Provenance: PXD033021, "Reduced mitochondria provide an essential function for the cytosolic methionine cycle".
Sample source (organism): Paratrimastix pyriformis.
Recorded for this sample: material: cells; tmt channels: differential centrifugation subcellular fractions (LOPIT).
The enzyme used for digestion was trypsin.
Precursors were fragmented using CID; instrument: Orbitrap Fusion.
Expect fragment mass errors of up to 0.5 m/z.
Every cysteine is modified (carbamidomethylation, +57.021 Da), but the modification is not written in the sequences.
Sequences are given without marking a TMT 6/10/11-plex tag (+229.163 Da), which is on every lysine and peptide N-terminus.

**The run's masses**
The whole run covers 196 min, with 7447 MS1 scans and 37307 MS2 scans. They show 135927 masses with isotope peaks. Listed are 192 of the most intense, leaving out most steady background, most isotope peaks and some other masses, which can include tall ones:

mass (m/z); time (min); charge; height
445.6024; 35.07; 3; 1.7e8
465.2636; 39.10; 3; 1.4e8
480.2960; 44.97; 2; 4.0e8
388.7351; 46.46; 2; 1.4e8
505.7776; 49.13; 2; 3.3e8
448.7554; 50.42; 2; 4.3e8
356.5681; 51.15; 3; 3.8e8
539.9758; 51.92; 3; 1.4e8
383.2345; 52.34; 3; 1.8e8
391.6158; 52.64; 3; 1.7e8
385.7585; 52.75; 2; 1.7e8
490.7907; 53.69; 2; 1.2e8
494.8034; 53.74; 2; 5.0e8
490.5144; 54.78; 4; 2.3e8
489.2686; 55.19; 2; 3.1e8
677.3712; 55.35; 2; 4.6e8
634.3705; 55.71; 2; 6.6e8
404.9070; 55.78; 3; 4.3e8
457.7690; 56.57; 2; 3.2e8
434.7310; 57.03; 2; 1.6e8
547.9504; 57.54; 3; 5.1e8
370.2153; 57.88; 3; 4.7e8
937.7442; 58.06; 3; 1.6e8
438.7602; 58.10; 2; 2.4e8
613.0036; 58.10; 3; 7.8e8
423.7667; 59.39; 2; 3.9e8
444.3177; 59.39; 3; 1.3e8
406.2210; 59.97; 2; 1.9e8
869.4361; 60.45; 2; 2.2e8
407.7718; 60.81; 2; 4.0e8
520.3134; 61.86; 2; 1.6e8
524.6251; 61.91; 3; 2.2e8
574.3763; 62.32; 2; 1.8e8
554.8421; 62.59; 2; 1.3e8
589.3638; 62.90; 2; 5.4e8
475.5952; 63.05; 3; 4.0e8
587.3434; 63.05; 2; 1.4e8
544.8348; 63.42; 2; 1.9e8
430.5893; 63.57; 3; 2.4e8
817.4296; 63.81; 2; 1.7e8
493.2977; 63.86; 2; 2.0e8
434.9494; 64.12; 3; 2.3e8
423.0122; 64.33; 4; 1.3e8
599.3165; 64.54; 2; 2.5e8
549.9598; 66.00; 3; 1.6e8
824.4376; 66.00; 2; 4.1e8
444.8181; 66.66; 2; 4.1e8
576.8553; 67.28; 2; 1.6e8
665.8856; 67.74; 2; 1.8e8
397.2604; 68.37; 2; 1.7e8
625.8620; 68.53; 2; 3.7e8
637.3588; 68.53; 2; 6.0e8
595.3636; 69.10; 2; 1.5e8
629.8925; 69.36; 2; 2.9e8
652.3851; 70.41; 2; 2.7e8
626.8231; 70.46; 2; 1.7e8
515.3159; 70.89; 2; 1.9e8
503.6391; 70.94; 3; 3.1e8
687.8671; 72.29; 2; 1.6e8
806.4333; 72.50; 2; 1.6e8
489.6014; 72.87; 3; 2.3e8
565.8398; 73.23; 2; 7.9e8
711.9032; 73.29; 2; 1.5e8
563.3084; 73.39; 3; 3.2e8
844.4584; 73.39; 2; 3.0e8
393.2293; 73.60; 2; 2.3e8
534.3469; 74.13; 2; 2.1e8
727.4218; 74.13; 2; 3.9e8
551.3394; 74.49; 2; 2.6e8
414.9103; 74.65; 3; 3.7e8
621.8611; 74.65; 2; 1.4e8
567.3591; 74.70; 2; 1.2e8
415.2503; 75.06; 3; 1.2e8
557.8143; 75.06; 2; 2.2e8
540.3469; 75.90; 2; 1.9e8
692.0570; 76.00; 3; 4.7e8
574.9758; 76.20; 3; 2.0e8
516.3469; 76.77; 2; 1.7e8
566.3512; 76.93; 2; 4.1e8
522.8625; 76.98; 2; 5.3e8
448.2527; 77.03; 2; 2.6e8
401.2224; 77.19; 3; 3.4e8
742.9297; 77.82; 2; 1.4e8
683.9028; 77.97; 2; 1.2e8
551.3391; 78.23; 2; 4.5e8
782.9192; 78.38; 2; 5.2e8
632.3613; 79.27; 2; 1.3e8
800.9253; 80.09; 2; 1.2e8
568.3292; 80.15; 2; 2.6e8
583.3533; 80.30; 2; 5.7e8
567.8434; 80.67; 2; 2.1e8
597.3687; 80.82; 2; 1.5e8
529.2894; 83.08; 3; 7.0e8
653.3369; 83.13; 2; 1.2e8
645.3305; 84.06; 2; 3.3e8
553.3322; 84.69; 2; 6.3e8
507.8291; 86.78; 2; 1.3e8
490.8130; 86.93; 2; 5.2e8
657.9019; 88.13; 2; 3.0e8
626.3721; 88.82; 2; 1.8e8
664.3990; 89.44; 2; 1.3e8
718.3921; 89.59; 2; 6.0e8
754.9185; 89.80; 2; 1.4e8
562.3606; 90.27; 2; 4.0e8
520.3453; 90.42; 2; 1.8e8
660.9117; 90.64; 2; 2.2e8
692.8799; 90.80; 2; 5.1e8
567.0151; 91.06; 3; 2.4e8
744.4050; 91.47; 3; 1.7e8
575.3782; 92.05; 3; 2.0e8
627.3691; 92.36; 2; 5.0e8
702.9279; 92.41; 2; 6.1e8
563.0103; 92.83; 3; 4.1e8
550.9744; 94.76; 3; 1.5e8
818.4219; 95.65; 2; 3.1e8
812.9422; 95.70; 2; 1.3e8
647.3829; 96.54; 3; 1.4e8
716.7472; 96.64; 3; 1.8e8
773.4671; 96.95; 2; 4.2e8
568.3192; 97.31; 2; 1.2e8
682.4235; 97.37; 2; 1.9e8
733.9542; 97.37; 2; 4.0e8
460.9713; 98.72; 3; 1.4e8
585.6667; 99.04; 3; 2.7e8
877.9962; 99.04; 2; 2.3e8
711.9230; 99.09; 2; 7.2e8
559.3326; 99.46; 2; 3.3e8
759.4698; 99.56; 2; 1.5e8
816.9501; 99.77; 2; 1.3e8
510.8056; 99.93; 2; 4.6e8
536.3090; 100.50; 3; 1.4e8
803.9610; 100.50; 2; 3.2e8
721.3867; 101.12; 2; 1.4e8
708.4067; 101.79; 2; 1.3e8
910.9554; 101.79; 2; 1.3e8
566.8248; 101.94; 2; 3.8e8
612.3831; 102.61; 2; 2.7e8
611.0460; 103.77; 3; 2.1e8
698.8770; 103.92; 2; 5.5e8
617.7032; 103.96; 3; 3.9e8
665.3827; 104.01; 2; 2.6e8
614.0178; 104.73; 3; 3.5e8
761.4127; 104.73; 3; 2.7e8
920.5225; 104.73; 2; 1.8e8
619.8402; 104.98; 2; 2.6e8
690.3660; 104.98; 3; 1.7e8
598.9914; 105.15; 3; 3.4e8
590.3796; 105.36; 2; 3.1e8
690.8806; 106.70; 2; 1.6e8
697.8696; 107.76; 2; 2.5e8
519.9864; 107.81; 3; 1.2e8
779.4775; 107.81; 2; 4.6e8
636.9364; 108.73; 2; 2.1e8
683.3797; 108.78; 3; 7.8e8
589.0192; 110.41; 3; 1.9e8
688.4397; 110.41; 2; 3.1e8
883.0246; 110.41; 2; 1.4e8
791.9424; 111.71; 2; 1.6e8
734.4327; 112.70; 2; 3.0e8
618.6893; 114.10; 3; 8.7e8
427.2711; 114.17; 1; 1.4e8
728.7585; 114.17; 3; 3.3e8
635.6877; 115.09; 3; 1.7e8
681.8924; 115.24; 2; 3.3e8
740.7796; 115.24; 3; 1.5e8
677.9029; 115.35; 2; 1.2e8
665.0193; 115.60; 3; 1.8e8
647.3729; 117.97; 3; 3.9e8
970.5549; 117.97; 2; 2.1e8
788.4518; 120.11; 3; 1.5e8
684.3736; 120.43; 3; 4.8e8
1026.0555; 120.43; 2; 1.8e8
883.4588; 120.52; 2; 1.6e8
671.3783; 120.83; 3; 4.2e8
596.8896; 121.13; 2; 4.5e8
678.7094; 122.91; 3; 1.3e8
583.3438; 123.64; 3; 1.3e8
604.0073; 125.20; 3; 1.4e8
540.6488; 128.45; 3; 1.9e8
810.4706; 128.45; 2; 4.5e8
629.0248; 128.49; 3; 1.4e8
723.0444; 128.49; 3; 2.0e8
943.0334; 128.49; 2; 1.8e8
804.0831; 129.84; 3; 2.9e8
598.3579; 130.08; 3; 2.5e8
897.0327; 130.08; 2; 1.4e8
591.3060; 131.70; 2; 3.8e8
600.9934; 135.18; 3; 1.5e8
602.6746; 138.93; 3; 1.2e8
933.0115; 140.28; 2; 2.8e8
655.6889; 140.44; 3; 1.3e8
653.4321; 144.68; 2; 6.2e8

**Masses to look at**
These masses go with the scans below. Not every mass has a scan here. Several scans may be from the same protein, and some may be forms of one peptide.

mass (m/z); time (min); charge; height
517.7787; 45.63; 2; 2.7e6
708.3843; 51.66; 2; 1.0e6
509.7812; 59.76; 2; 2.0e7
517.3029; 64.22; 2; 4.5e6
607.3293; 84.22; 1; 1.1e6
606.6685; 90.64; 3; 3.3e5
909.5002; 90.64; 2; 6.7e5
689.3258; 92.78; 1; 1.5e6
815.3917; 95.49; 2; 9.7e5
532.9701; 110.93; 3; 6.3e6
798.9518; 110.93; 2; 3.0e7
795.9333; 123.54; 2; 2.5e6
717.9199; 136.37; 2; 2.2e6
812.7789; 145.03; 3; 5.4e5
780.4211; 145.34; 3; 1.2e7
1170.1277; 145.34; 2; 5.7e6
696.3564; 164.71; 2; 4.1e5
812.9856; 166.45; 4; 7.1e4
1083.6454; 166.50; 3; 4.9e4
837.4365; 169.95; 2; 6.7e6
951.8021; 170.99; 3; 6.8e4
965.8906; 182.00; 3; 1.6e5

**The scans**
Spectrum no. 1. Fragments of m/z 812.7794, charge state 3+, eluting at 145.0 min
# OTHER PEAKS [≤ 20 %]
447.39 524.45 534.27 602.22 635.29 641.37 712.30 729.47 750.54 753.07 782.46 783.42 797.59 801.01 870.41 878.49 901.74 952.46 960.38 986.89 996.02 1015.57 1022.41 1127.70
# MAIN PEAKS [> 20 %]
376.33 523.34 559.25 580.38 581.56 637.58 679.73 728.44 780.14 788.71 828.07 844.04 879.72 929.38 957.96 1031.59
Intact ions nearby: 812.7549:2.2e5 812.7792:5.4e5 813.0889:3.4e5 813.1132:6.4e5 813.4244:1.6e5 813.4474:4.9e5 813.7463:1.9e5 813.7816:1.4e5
Match: SLGDPIEVGAICNVFTSAK
Match confidence: fairly confident, 90%
Competing matches: nothing close
From: Narbonolide/10-deoxymethynolide synthase PikA1 (PAPYR_8948, A0ABQ8U9J5)
Marked peaks:
376.33,y1
447.39,y2
534.27,y3
602.22,b4
635.29,y4 or y9++
641.37,b11++
782.46,y5
828.07,b14++
901.74,b15++
952.46,b16++

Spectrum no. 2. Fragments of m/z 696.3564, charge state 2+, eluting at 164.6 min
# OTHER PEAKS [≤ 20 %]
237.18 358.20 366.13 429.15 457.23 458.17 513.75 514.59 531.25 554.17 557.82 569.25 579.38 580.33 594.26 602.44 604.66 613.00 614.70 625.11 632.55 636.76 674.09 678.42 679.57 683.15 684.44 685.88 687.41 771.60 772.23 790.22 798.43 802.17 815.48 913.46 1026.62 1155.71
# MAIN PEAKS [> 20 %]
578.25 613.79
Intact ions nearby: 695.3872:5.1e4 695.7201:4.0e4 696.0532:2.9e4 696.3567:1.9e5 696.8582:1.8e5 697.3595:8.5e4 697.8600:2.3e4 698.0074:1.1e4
Match: DWAPVDLEAF
Match confidence: confident, 99%
Competing matches: nothing close
From: Narbonolide/10-deoxymethynolide synthase PikA1 (PAPYR_8948, A0ABQ8U9J5)
Marked peaks:
237.18,y2
366.13,y3
602.44,b3
687.41,p-H2O++
798.43,b5
913.46,b6
1026.62,b7
1155.71,b8

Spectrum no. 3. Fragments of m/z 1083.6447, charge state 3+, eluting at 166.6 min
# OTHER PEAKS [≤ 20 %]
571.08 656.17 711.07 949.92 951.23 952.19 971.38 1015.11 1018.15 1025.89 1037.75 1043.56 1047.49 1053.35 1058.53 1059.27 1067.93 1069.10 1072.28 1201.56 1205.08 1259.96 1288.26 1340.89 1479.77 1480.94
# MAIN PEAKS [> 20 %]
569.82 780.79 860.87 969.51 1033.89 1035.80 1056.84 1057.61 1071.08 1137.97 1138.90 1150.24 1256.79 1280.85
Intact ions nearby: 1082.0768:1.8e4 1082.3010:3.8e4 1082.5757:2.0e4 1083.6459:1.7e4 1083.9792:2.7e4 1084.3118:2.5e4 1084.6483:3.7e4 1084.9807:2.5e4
Match: KLNPLLPPLDPIPAQAITELTPWPR
Match confidence: fairly confident, 90%
Competing matches: nothing close
From: Narbonolide/10-deoxymethynolide synthase PikA1 (PAPYR_8948, A0ABQ8U9J5)
Marked peaks:
569.82,b6++
656.17,y5
780.79,b10++
969.51,b14++
1033.89,b15++
1056.84,y19++
1069.10,b16++
1137.97,b6
1138.90,b6 isotope
1288.26,b20-H2O++
1479.77,y13
1480.94,y13 isotope

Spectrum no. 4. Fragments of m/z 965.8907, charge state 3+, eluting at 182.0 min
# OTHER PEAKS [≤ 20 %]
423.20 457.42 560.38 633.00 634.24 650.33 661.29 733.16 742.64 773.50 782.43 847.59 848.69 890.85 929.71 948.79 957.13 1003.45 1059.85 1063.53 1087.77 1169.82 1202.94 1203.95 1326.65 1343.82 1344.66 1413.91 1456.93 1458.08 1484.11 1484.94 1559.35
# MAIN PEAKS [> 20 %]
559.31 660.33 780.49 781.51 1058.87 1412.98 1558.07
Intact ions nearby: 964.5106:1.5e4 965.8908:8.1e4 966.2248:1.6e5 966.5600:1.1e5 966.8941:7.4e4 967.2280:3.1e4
Match: LNPLLPPLDPIPAQAITELTPW(kyn)PR
Match confidence: doubtful, 35%
Competing matches: nothing close
From: Narbonolide/10-deoxymethynolide synthase PikA1 (PAPYR_8948, A0ABQ8U9J5), if the peptide is right
Marked peaks:
457.42,b2
559.31,y4
560.38,y4 isotope
660.33,y5
661.29,y5 isotope
742.64,y13++
773.50,y6
780.49,b5
781.51,b5 isotope
847.59,y15++
890.85,b15++
1003.45,y8
1058.87,y19++
1087.77,b8
1202.94,b9
1203.95,b9 isotope
1412.98,b11
1413.91,b11 isotope

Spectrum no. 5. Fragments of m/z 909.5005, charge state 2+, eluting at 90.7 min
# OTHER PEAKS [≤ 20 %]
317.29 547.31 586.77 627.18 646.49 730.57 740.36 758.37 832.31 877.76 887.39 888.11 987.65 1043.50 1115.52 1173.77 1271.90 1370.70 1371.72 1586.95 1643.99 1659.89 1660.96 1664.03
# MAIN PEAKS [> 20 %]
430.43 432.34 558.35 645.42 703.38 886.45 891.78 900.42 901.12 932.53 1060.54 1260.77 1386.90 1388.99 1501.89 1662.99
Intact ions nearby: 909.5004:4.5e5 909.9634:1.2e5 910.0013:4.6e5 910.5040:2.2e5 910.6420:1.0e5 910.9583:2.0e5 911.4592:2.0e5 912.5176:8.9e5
Match: SIQSLQTQGVDSIGR
Match confidence: confident, 99%
Competing matches: nothing close
From: Narbonolide/10-deoxymethynolide synthase PikA1 (PAPYR_8948, A0ABQ8U9J5)
Marked peaks:
317.29,b1
430.43,b2
432.34,y4
547.31,y5
558.35,b3
645.42,b4
703.38,y7
730.57,a5
740.36,b5-H2O
758.37,b5
886.45,b6
887.39,b6 isotope
900.42,p-H2O++
932.53,y9
987.65,b7
1043.50,y10-NH3
1060.54,y10
1115.52,b8
1173.77,y11
1260.77,y12
1271.90,b10
1370.70,y13-H2O
1371.72,y13-H2O isotope
1386.90,b11
1388.99,y13
1501.89,y14
1586.95,b13
1643.99,b14

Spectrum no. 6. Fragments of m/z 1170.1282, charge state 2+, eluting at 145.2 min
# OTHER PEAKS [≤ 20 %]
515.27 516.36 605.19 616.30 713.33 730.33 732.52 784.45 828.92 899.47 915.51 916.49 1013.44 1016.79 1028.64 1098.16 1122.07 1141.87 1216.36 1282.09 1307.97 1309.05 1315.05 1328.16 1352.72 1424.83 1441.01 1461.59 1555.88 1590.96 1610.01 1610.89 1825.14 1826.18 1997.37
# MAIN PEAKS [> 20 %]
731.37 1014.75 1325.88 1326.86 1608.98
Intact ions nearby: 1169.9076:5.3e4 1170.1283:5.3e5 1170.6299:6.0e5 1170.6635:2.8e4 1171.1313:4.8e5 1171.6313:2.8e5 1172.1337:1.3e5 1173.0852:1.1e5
Match: LGDTDPADPSLIMPIGATGLR
Match confidence: confident, 99%
Competing matches: nothing close
From: Narbonolide/10-deoxymethynolide synthase PikA1 (PAPYR_8948, A0ABQ8U9J5)
Marked peaks:
515.27,b3
516.36,b3 isotope
616.30,b4
731.37,b5
732.52,b5 isotope
784.45,y8
915.51,y9
916.49,y9 isotope
1014.75,b8
1307.97,y13-H2O
1309.05,y13-H2O isotope
1325.88,y13
1326.86,y13 isotope
1424.83,b12
1441.01,y14
1555.88,b13
1590.96,y16-H2O
1608.98,y16
1610.01,y16 isotope
1825.14,y18
1826.18,y18 isotope

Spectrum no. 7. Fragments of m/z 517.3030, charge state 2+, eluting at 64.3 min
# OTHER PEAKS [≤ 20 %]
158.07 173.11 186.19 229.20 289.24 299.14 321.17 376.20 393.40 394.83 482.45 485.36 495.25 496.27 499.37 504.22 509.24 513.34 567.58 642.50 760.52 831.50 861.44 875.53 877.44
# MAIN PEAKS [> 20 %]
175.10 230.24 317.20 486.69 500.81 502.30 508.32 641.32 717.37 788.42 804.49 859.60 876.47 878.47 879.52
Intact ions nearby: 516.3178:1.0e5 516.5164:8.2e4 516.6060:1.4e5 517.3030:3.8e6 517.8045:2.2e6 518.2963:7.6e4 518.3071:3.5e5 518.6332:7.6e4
Match: SPVQFAR
Match confidence: fairly confident, 85%
Competing matches: nothing close
From: Narbonolide/10-deoxymethynolide synthase PikA1 (PAPYR_8948, A0ABQ8U9J5)
Marked peaks:
158.07,y1-NH3
175.10,y1
229.20,y2-NH3
289.24,a1
317.20,b1
376.20,y3-NH3
393.40,y3
485.36,a3
495.25,b3-H2O
496.27,b3-NH3
504.22,y4-NH3
508.32,p-H2O++
513.34,b3
641.32,b4
642.50,b4 isotope
717.37,y6
760.52,a5
788.42,b5
831.50,a6
859.60,b6

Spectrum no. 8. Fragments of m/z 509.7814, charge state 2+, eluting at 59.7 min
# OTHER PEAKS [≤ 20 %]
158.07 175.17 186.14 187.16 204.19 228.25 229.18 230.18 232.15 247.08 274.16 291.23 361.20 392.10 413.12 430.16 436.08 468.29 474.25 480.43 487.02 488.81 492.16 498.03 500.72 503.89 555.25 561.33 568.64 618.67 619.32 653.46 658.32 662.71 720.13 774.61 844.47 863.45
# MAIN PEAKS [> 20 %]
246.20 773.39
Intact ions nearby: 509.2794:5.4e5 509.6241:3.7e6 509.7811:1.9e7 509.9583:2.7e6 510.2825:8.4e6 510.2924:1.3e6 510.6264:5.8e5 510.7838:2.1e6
Match: MLSPDAR
Match confidence: fairly confident, 85%
Competing matches: nothing close
From: Narbonolide/10-deoxymethynolide synthase PikA1 (PAPYR_8948, A0ABQ8U9J5)
Marked peaks:
175.17,y1
229.18,y2-NH3
246.20,y2
474.25,b2
500.72,p-H2O++
561.33,b3
773.39,b5
844.47,b6

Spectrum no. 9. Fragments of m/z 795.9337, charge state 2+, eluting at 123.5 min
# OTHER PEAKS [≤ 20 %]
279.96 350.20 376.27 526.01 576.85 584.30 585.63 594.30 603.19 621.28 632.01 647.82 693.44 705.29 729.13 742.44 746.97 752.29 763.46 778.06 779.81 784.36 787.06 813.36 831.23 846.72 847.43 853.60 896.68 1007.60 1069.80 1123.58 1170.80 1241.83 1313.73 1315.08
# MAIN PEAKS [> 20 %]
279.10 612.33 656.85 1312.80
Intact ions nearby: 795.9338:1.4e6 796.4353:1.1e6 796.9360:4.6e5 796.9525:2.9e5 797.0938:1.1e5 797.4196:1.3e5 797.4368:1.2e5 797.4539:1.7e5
Match: IQLPATSETAAPY
Match confidence: confident, 99%
Competing matches: nothing close
From: Narbonolide/10-deoxymethynolide synthase PikA1 (PAPYR_8948, A0ABQ8U9J5)
Marked peaks:
279.10,y2
350.20,y3
584.30,b3
787.06,p-H2O++
853.60,b6
1007.60,y10
1241.83,b10
1312.80,b11
1313.73,b11 isotope

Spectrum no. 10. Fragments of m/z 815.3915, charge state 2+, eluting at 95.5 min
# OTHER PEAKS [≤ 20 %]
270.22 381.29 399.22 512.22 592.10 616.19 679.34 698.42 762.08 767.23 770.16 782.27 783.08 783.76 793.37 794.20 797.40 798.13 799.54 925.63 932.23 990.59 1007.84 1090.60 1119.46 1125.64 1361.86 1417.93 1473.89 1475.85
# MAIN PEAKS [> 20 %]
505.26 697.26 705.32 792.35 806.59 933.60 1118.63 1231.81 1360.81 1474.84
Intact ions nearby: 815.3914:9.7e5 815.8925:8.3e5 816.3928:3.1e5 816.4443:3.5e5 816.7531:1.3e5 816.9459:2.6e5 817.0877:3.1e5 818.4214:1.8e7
Match: CDSLLDGQLEGGH
Match confidence: confident, 99%
Competing matches: nothing close
From: Narbonolide/10-deoxymethynolide synthase PikA1 (PAPYR_8948, A0ABQ8U9J5)
Marked peaks:
270.22,y3
381.29,y4-H2O
399.22,y4
505.26,b2
512.22,y5
592.10,b3
679.34,y7-H2O
697.26,y7
698.42,y7 isotope
705.32,b4
806.59,p-H2O++
925.63,y9
933.60,b6
990.59,b7
1090.60,a8
1118.63,b8
1119.46,b8 isotope
1125.64,y11
1231.81,b9
1360.81,b10
1361.86,b10 isotope
1417.93,b11
1474.84,b12
1475.85,b12 isotope

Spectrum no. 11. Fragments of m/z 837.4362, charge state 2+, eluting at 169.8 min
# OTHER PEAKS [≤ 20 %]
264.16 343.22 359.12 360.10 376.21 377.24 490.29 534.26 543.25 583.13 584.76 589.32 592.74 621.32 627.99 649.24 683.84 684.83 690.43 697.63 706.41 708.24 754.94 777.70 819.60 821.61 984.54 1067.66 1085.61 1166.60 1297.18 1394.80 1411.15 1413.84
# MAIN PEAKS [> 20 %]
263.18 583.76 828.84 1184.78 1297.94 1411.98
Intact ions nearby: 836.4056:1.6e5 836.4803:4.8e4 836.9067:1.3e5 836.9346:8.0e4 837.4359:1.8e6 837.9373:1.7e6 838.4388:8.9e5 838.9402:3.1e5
Match: YEVSEFTVLNPF
Match confidence: confident, 99%
Competing matches: nothing close
From: Narbonolide/10-deoxymethynolide synthase PikA1 (PAPYR_8948, A0ABQ8U9J5)
Marked peaks:
263.18,y2
377.24,y3
490.29,y4
589.32,y5
621.32,b3
984.54,b6
1067.66,b7-H2O
1085.61,b7
1166.60,b8-H2O
1184.78,b8
1297.94,b9
1394.80,b10-NH3
1411.98,b10

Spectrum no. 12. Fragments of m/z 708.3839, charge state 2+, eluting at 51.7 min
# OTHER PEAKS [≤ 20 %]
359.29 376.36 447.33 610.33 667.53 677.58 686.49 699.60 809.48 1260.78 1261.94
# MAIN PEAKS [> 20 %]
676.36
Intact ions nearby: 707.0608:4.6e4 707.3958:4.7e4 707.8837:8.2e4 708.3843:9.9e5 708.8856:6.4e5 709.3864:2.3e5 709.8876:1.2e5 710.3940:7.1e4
Match: EM(ox)TAQYAK
Match confidence: fairly confident, 90%
Competing matches: nothing close
From: Narbonolide/10-deoxymethynolide synthase PikA1 (PAPYR_8948, A0ABQ8U9J5)
Marked peaks:
376.36,y1
447.33,y2
610.33,y3
699.60,p-H2O++

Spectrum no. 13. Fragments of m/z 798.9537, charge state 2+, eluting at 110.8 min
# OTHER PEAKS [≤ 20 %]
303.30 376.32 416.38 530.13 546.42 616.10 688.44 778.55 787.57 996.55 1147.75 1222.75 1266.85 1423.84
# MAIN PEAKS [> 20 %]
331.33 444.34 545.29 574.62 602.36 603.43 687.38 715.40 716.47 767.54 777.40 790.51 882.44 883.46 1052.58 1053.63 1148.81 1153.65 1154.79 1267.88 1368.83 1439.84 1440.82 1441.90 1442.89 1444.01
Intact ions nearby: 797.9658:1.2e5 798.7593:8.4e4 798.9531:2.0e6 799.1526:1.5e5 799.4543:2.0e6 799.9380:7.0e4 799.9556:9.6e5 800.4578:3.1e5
Match: TITGLPTYAFQR
Match confidence: confident, 99%
Competing matches: nothing close
From: Narbonolide/10-deoxymethynolide synthase PikA1 (PAPYR_8948, A0ABQ8U9J5)
Marked peaks:
303.30,a1 or y2
331.33,b1
416.38,a2
444.34,b2
545.29,b3
602.36,b4
603.43,b4 isotope
715.40,b5
882.44,y7
1052.58,y9
1147.75,b9
1153.65,y10

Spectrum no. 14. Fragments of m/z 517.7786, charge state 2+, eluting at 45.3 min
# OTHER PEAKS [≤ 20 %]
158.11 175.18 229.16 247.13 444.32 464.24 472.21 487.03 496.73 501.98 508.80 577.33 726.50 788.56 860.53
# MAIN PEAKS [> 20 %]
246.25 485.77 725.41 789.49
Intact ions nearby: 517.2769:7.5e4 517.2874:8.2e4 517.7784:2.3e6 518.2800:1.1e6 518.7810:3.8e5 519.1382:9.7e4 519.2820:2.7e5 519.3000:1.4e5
Against scan 8, this peptide measures about 15.99 Da heavier. Recurring here: scan 8's y1 and y2. Moved by the same mass: scan 8's b5 to 789.49, b6 to 860.53.
Match: M(ox)LSPDAR
Match confidence: tentative, 50%
Competing matches: nothing close
From: Narbonolide/10-deoxymethynolide synthase PikA1 (PAPYR_8948, A0ABQ8U9J5), if the peptide is right
Marked peaks:
175.18,y1
229.16,y2-NH3
246.25,y2
508.80,p-H2O++
789.49,b5
860.53,b6

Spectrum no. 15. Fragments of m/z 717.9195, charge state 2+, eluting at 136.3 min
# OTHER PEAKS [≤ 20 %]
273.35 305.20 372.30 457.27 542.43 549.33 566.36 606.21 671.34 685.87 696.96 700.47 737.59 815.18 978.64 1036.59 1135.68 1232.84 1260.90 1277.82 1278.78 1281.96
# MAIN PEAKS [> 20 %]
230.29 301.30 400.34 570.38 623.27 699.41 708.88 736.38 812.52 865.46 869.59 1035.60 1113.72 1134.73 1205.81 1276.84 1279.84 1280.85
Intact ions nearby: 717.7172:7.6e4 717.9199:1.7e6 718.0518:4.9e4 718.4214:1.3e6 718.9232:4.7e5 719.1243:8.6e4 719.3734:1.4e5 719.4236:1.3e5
Match: AVGLELGPFFR
Match confidence: confident, 99%
Competing matches: nothing close
From: Narbonolide/10-deoxymethynolide synthase PikA1 (PAPYR_8948, A0ABQ8U9J5)
Marked peaks:
273.35,a1
301.30,b1
305.20,y2-NH3
372.30,a2
400.34,b2
457.27,b3
542.43,a4
549.33,y4-NH3
566.36,y4
570.38,b4
623.27,y5
699.41,b5
700.47,b5 isotope
708.88,p-H2O++
736.38,y6
812.52,b6
865.46,y7
869.59,b7
978.64,y8
1035.60,y9
1036.59,y9 isotope
1113.72,b9
1134.73,y10
1135.68,y10 isotope
1232.84,a10
1260.90,b10

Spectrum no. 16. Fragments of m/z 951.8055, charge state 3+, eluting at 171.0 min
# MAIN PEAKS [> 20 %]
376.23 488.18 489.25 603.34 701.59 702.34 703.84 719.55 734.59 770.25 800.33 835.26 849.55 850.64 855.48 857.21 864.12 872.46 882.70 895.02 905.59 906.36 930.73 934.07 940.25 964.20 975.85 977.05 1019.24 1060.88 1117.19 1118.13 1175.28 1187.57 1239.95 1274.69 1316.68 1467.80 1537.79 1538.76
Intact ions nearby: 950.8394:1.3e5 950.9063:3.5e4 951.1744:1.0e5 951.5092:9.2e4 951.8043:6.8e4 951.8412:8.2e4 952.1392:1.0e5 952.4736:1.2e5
Match: VDQFDAPFFGIAPIEAATMDPSQ(deam)R
Match confidence: fairly confident, 85%
Competing matches: nothing close
From: Narbonolide/10-deoxymethynolide synthase PikA1 (PAPYR_8948, A0ABQ8U9J5)
Marked peaks:
488.18,y4
603.34,y5
719.55,b4
734.59,y6
835.26,y7
905.59,b6
1060.88,b18++
1117.19,b19-H2O++
1316.68,y12
1537.79,b12

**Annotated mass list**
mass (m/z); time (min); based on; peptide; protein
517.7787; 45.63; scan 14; M(ox)LSPDAR (uncertain); Narbonolide/10-deoxymethynolide synthase PikA1 (A0ABQ8U9J5), if the peptide is right
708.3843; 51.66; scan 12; EM(ox)TAQYAK; Narbonolide/10-deoxymethynolide synthase PikA1 (A0ABQ8U9J5)
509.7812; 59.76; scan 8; MLSPDAR; Narbonolide/10-deoxymethynolide synthase PikA1 (A0ABQ8U9J5)
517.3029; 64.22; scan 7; SPVQFAR; Narbonolide/10-deoxymethynolide synthase PikA1 (A0ABQ8U9J5)
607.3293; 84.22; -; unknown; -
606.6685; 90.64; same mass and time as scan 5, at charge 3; SIQSLQTQGVDSIGR; Narbonolide/10-deoxymethynolide synthase PikA1 (A0ABQ8U9J5)
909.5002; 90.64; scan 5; SIQSLQTQGVDSIGR; Narbonolide/10-deoxymethynolide synthase PikA1 (A0ABQ8U9J5)
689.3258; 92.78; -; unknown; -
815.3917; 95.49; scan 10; CDSLLDGQLEGGH; Narbonolide/10-deoxymethynolide synthase PikA1 (A0ABQ8U9J5)
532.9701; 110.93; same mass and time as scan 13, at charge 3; TITGLPTYAFQR; Narbonolide/10-deoxymethynolide synthase PikA1 (A0ABQ8U9J5)
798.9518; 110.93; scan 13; TITGLPTYAFQR; Narbonolide/10-deoxymethynolide synthase PikA1 (A0ABQ8U9J5)
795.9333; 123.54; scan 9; IQLPATSETAAPY; Narbonolide/10-deoxymethynolide synthase PikA1 (A0ABQ8U9J5)
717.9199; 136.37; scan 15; AVGLELGPFFR; Narbonolide/10-deoxymethynolide synthase PikA1 (A0ABQ8U9J5)
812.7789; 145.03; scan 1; SLGDPIEVGAICNVFTSAK; Narbonolide/10-deoxymethynolide synthase PikA1 (A0ABQ8U9J5)
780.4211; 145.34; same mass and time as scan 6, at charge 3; LGDTDPADPSLIMPIGATGLR; Narbonolide/10-deoxymethynolide synthase PikA1 (A0ABQ8U9J5)
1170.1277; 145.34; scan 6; LGDTDPADPSLIMPIGATGLR; Narbonolide/10-deoxymethynolide synthase PikA1 (A0ABQ8U9J5)
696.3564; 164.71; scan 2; DWAPVDLEAF; Narbonolide/10-deoxymethynolide synthase PikA1 (A0ABQ8U9J5)
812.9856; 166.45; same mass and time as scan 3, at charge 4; KLNPLLPPLDPIPAQAITELTPWPR; Narbonolide/10-deoxymethynolide synthase PikA1 (A0ABQ8U9J5)
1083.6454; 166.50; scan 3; KLNPLLPPLDPIPAQAITELTPWPR; Narbonolide/10-deoxymethynolide synthase PikA1 (A0ABQ8U9J5)
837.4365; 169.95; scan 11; YEVSEFTVLNPF; Narbonolide/10-deoxymethynolide synthase PikA1 (A0ABQ8U9J5)
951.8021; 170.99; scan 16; VDQFDAPFFGIAPIEAATMDPSQ(deam)R; Narbonolide/10-deoxymethynolide synthase PikA1 (A0ABQ8U9J5)
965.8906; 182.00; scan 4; LNPLLPPLDPIPAQAITELTPW(kyn)PR (only a guess); Narbonolide/10-deoxymethynolide synthase PikA1 (A0ABQ8U9J5), if the peptide is right

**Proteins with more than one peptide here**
- Scans 1, 2, 3, 5, 6, 7, 8, 9, 10, 11, 12, 13, 15 and 16: 14 peptides of Narbonolide/10-deoxymethynolide synthase PikA1 (PAPYR_8948, A0ABQ8U9J5). These scans cover residues 2899-2922, 3048-3054, 3144-3162, 3208-3232, 3290-3297, 3390-3402, 3629-3635, 3723-3734, 3826-3837, 3905-3914, 3920-3958 and 3980-4000 of its 17079 residues. Scans 4 and 14 may belong here too.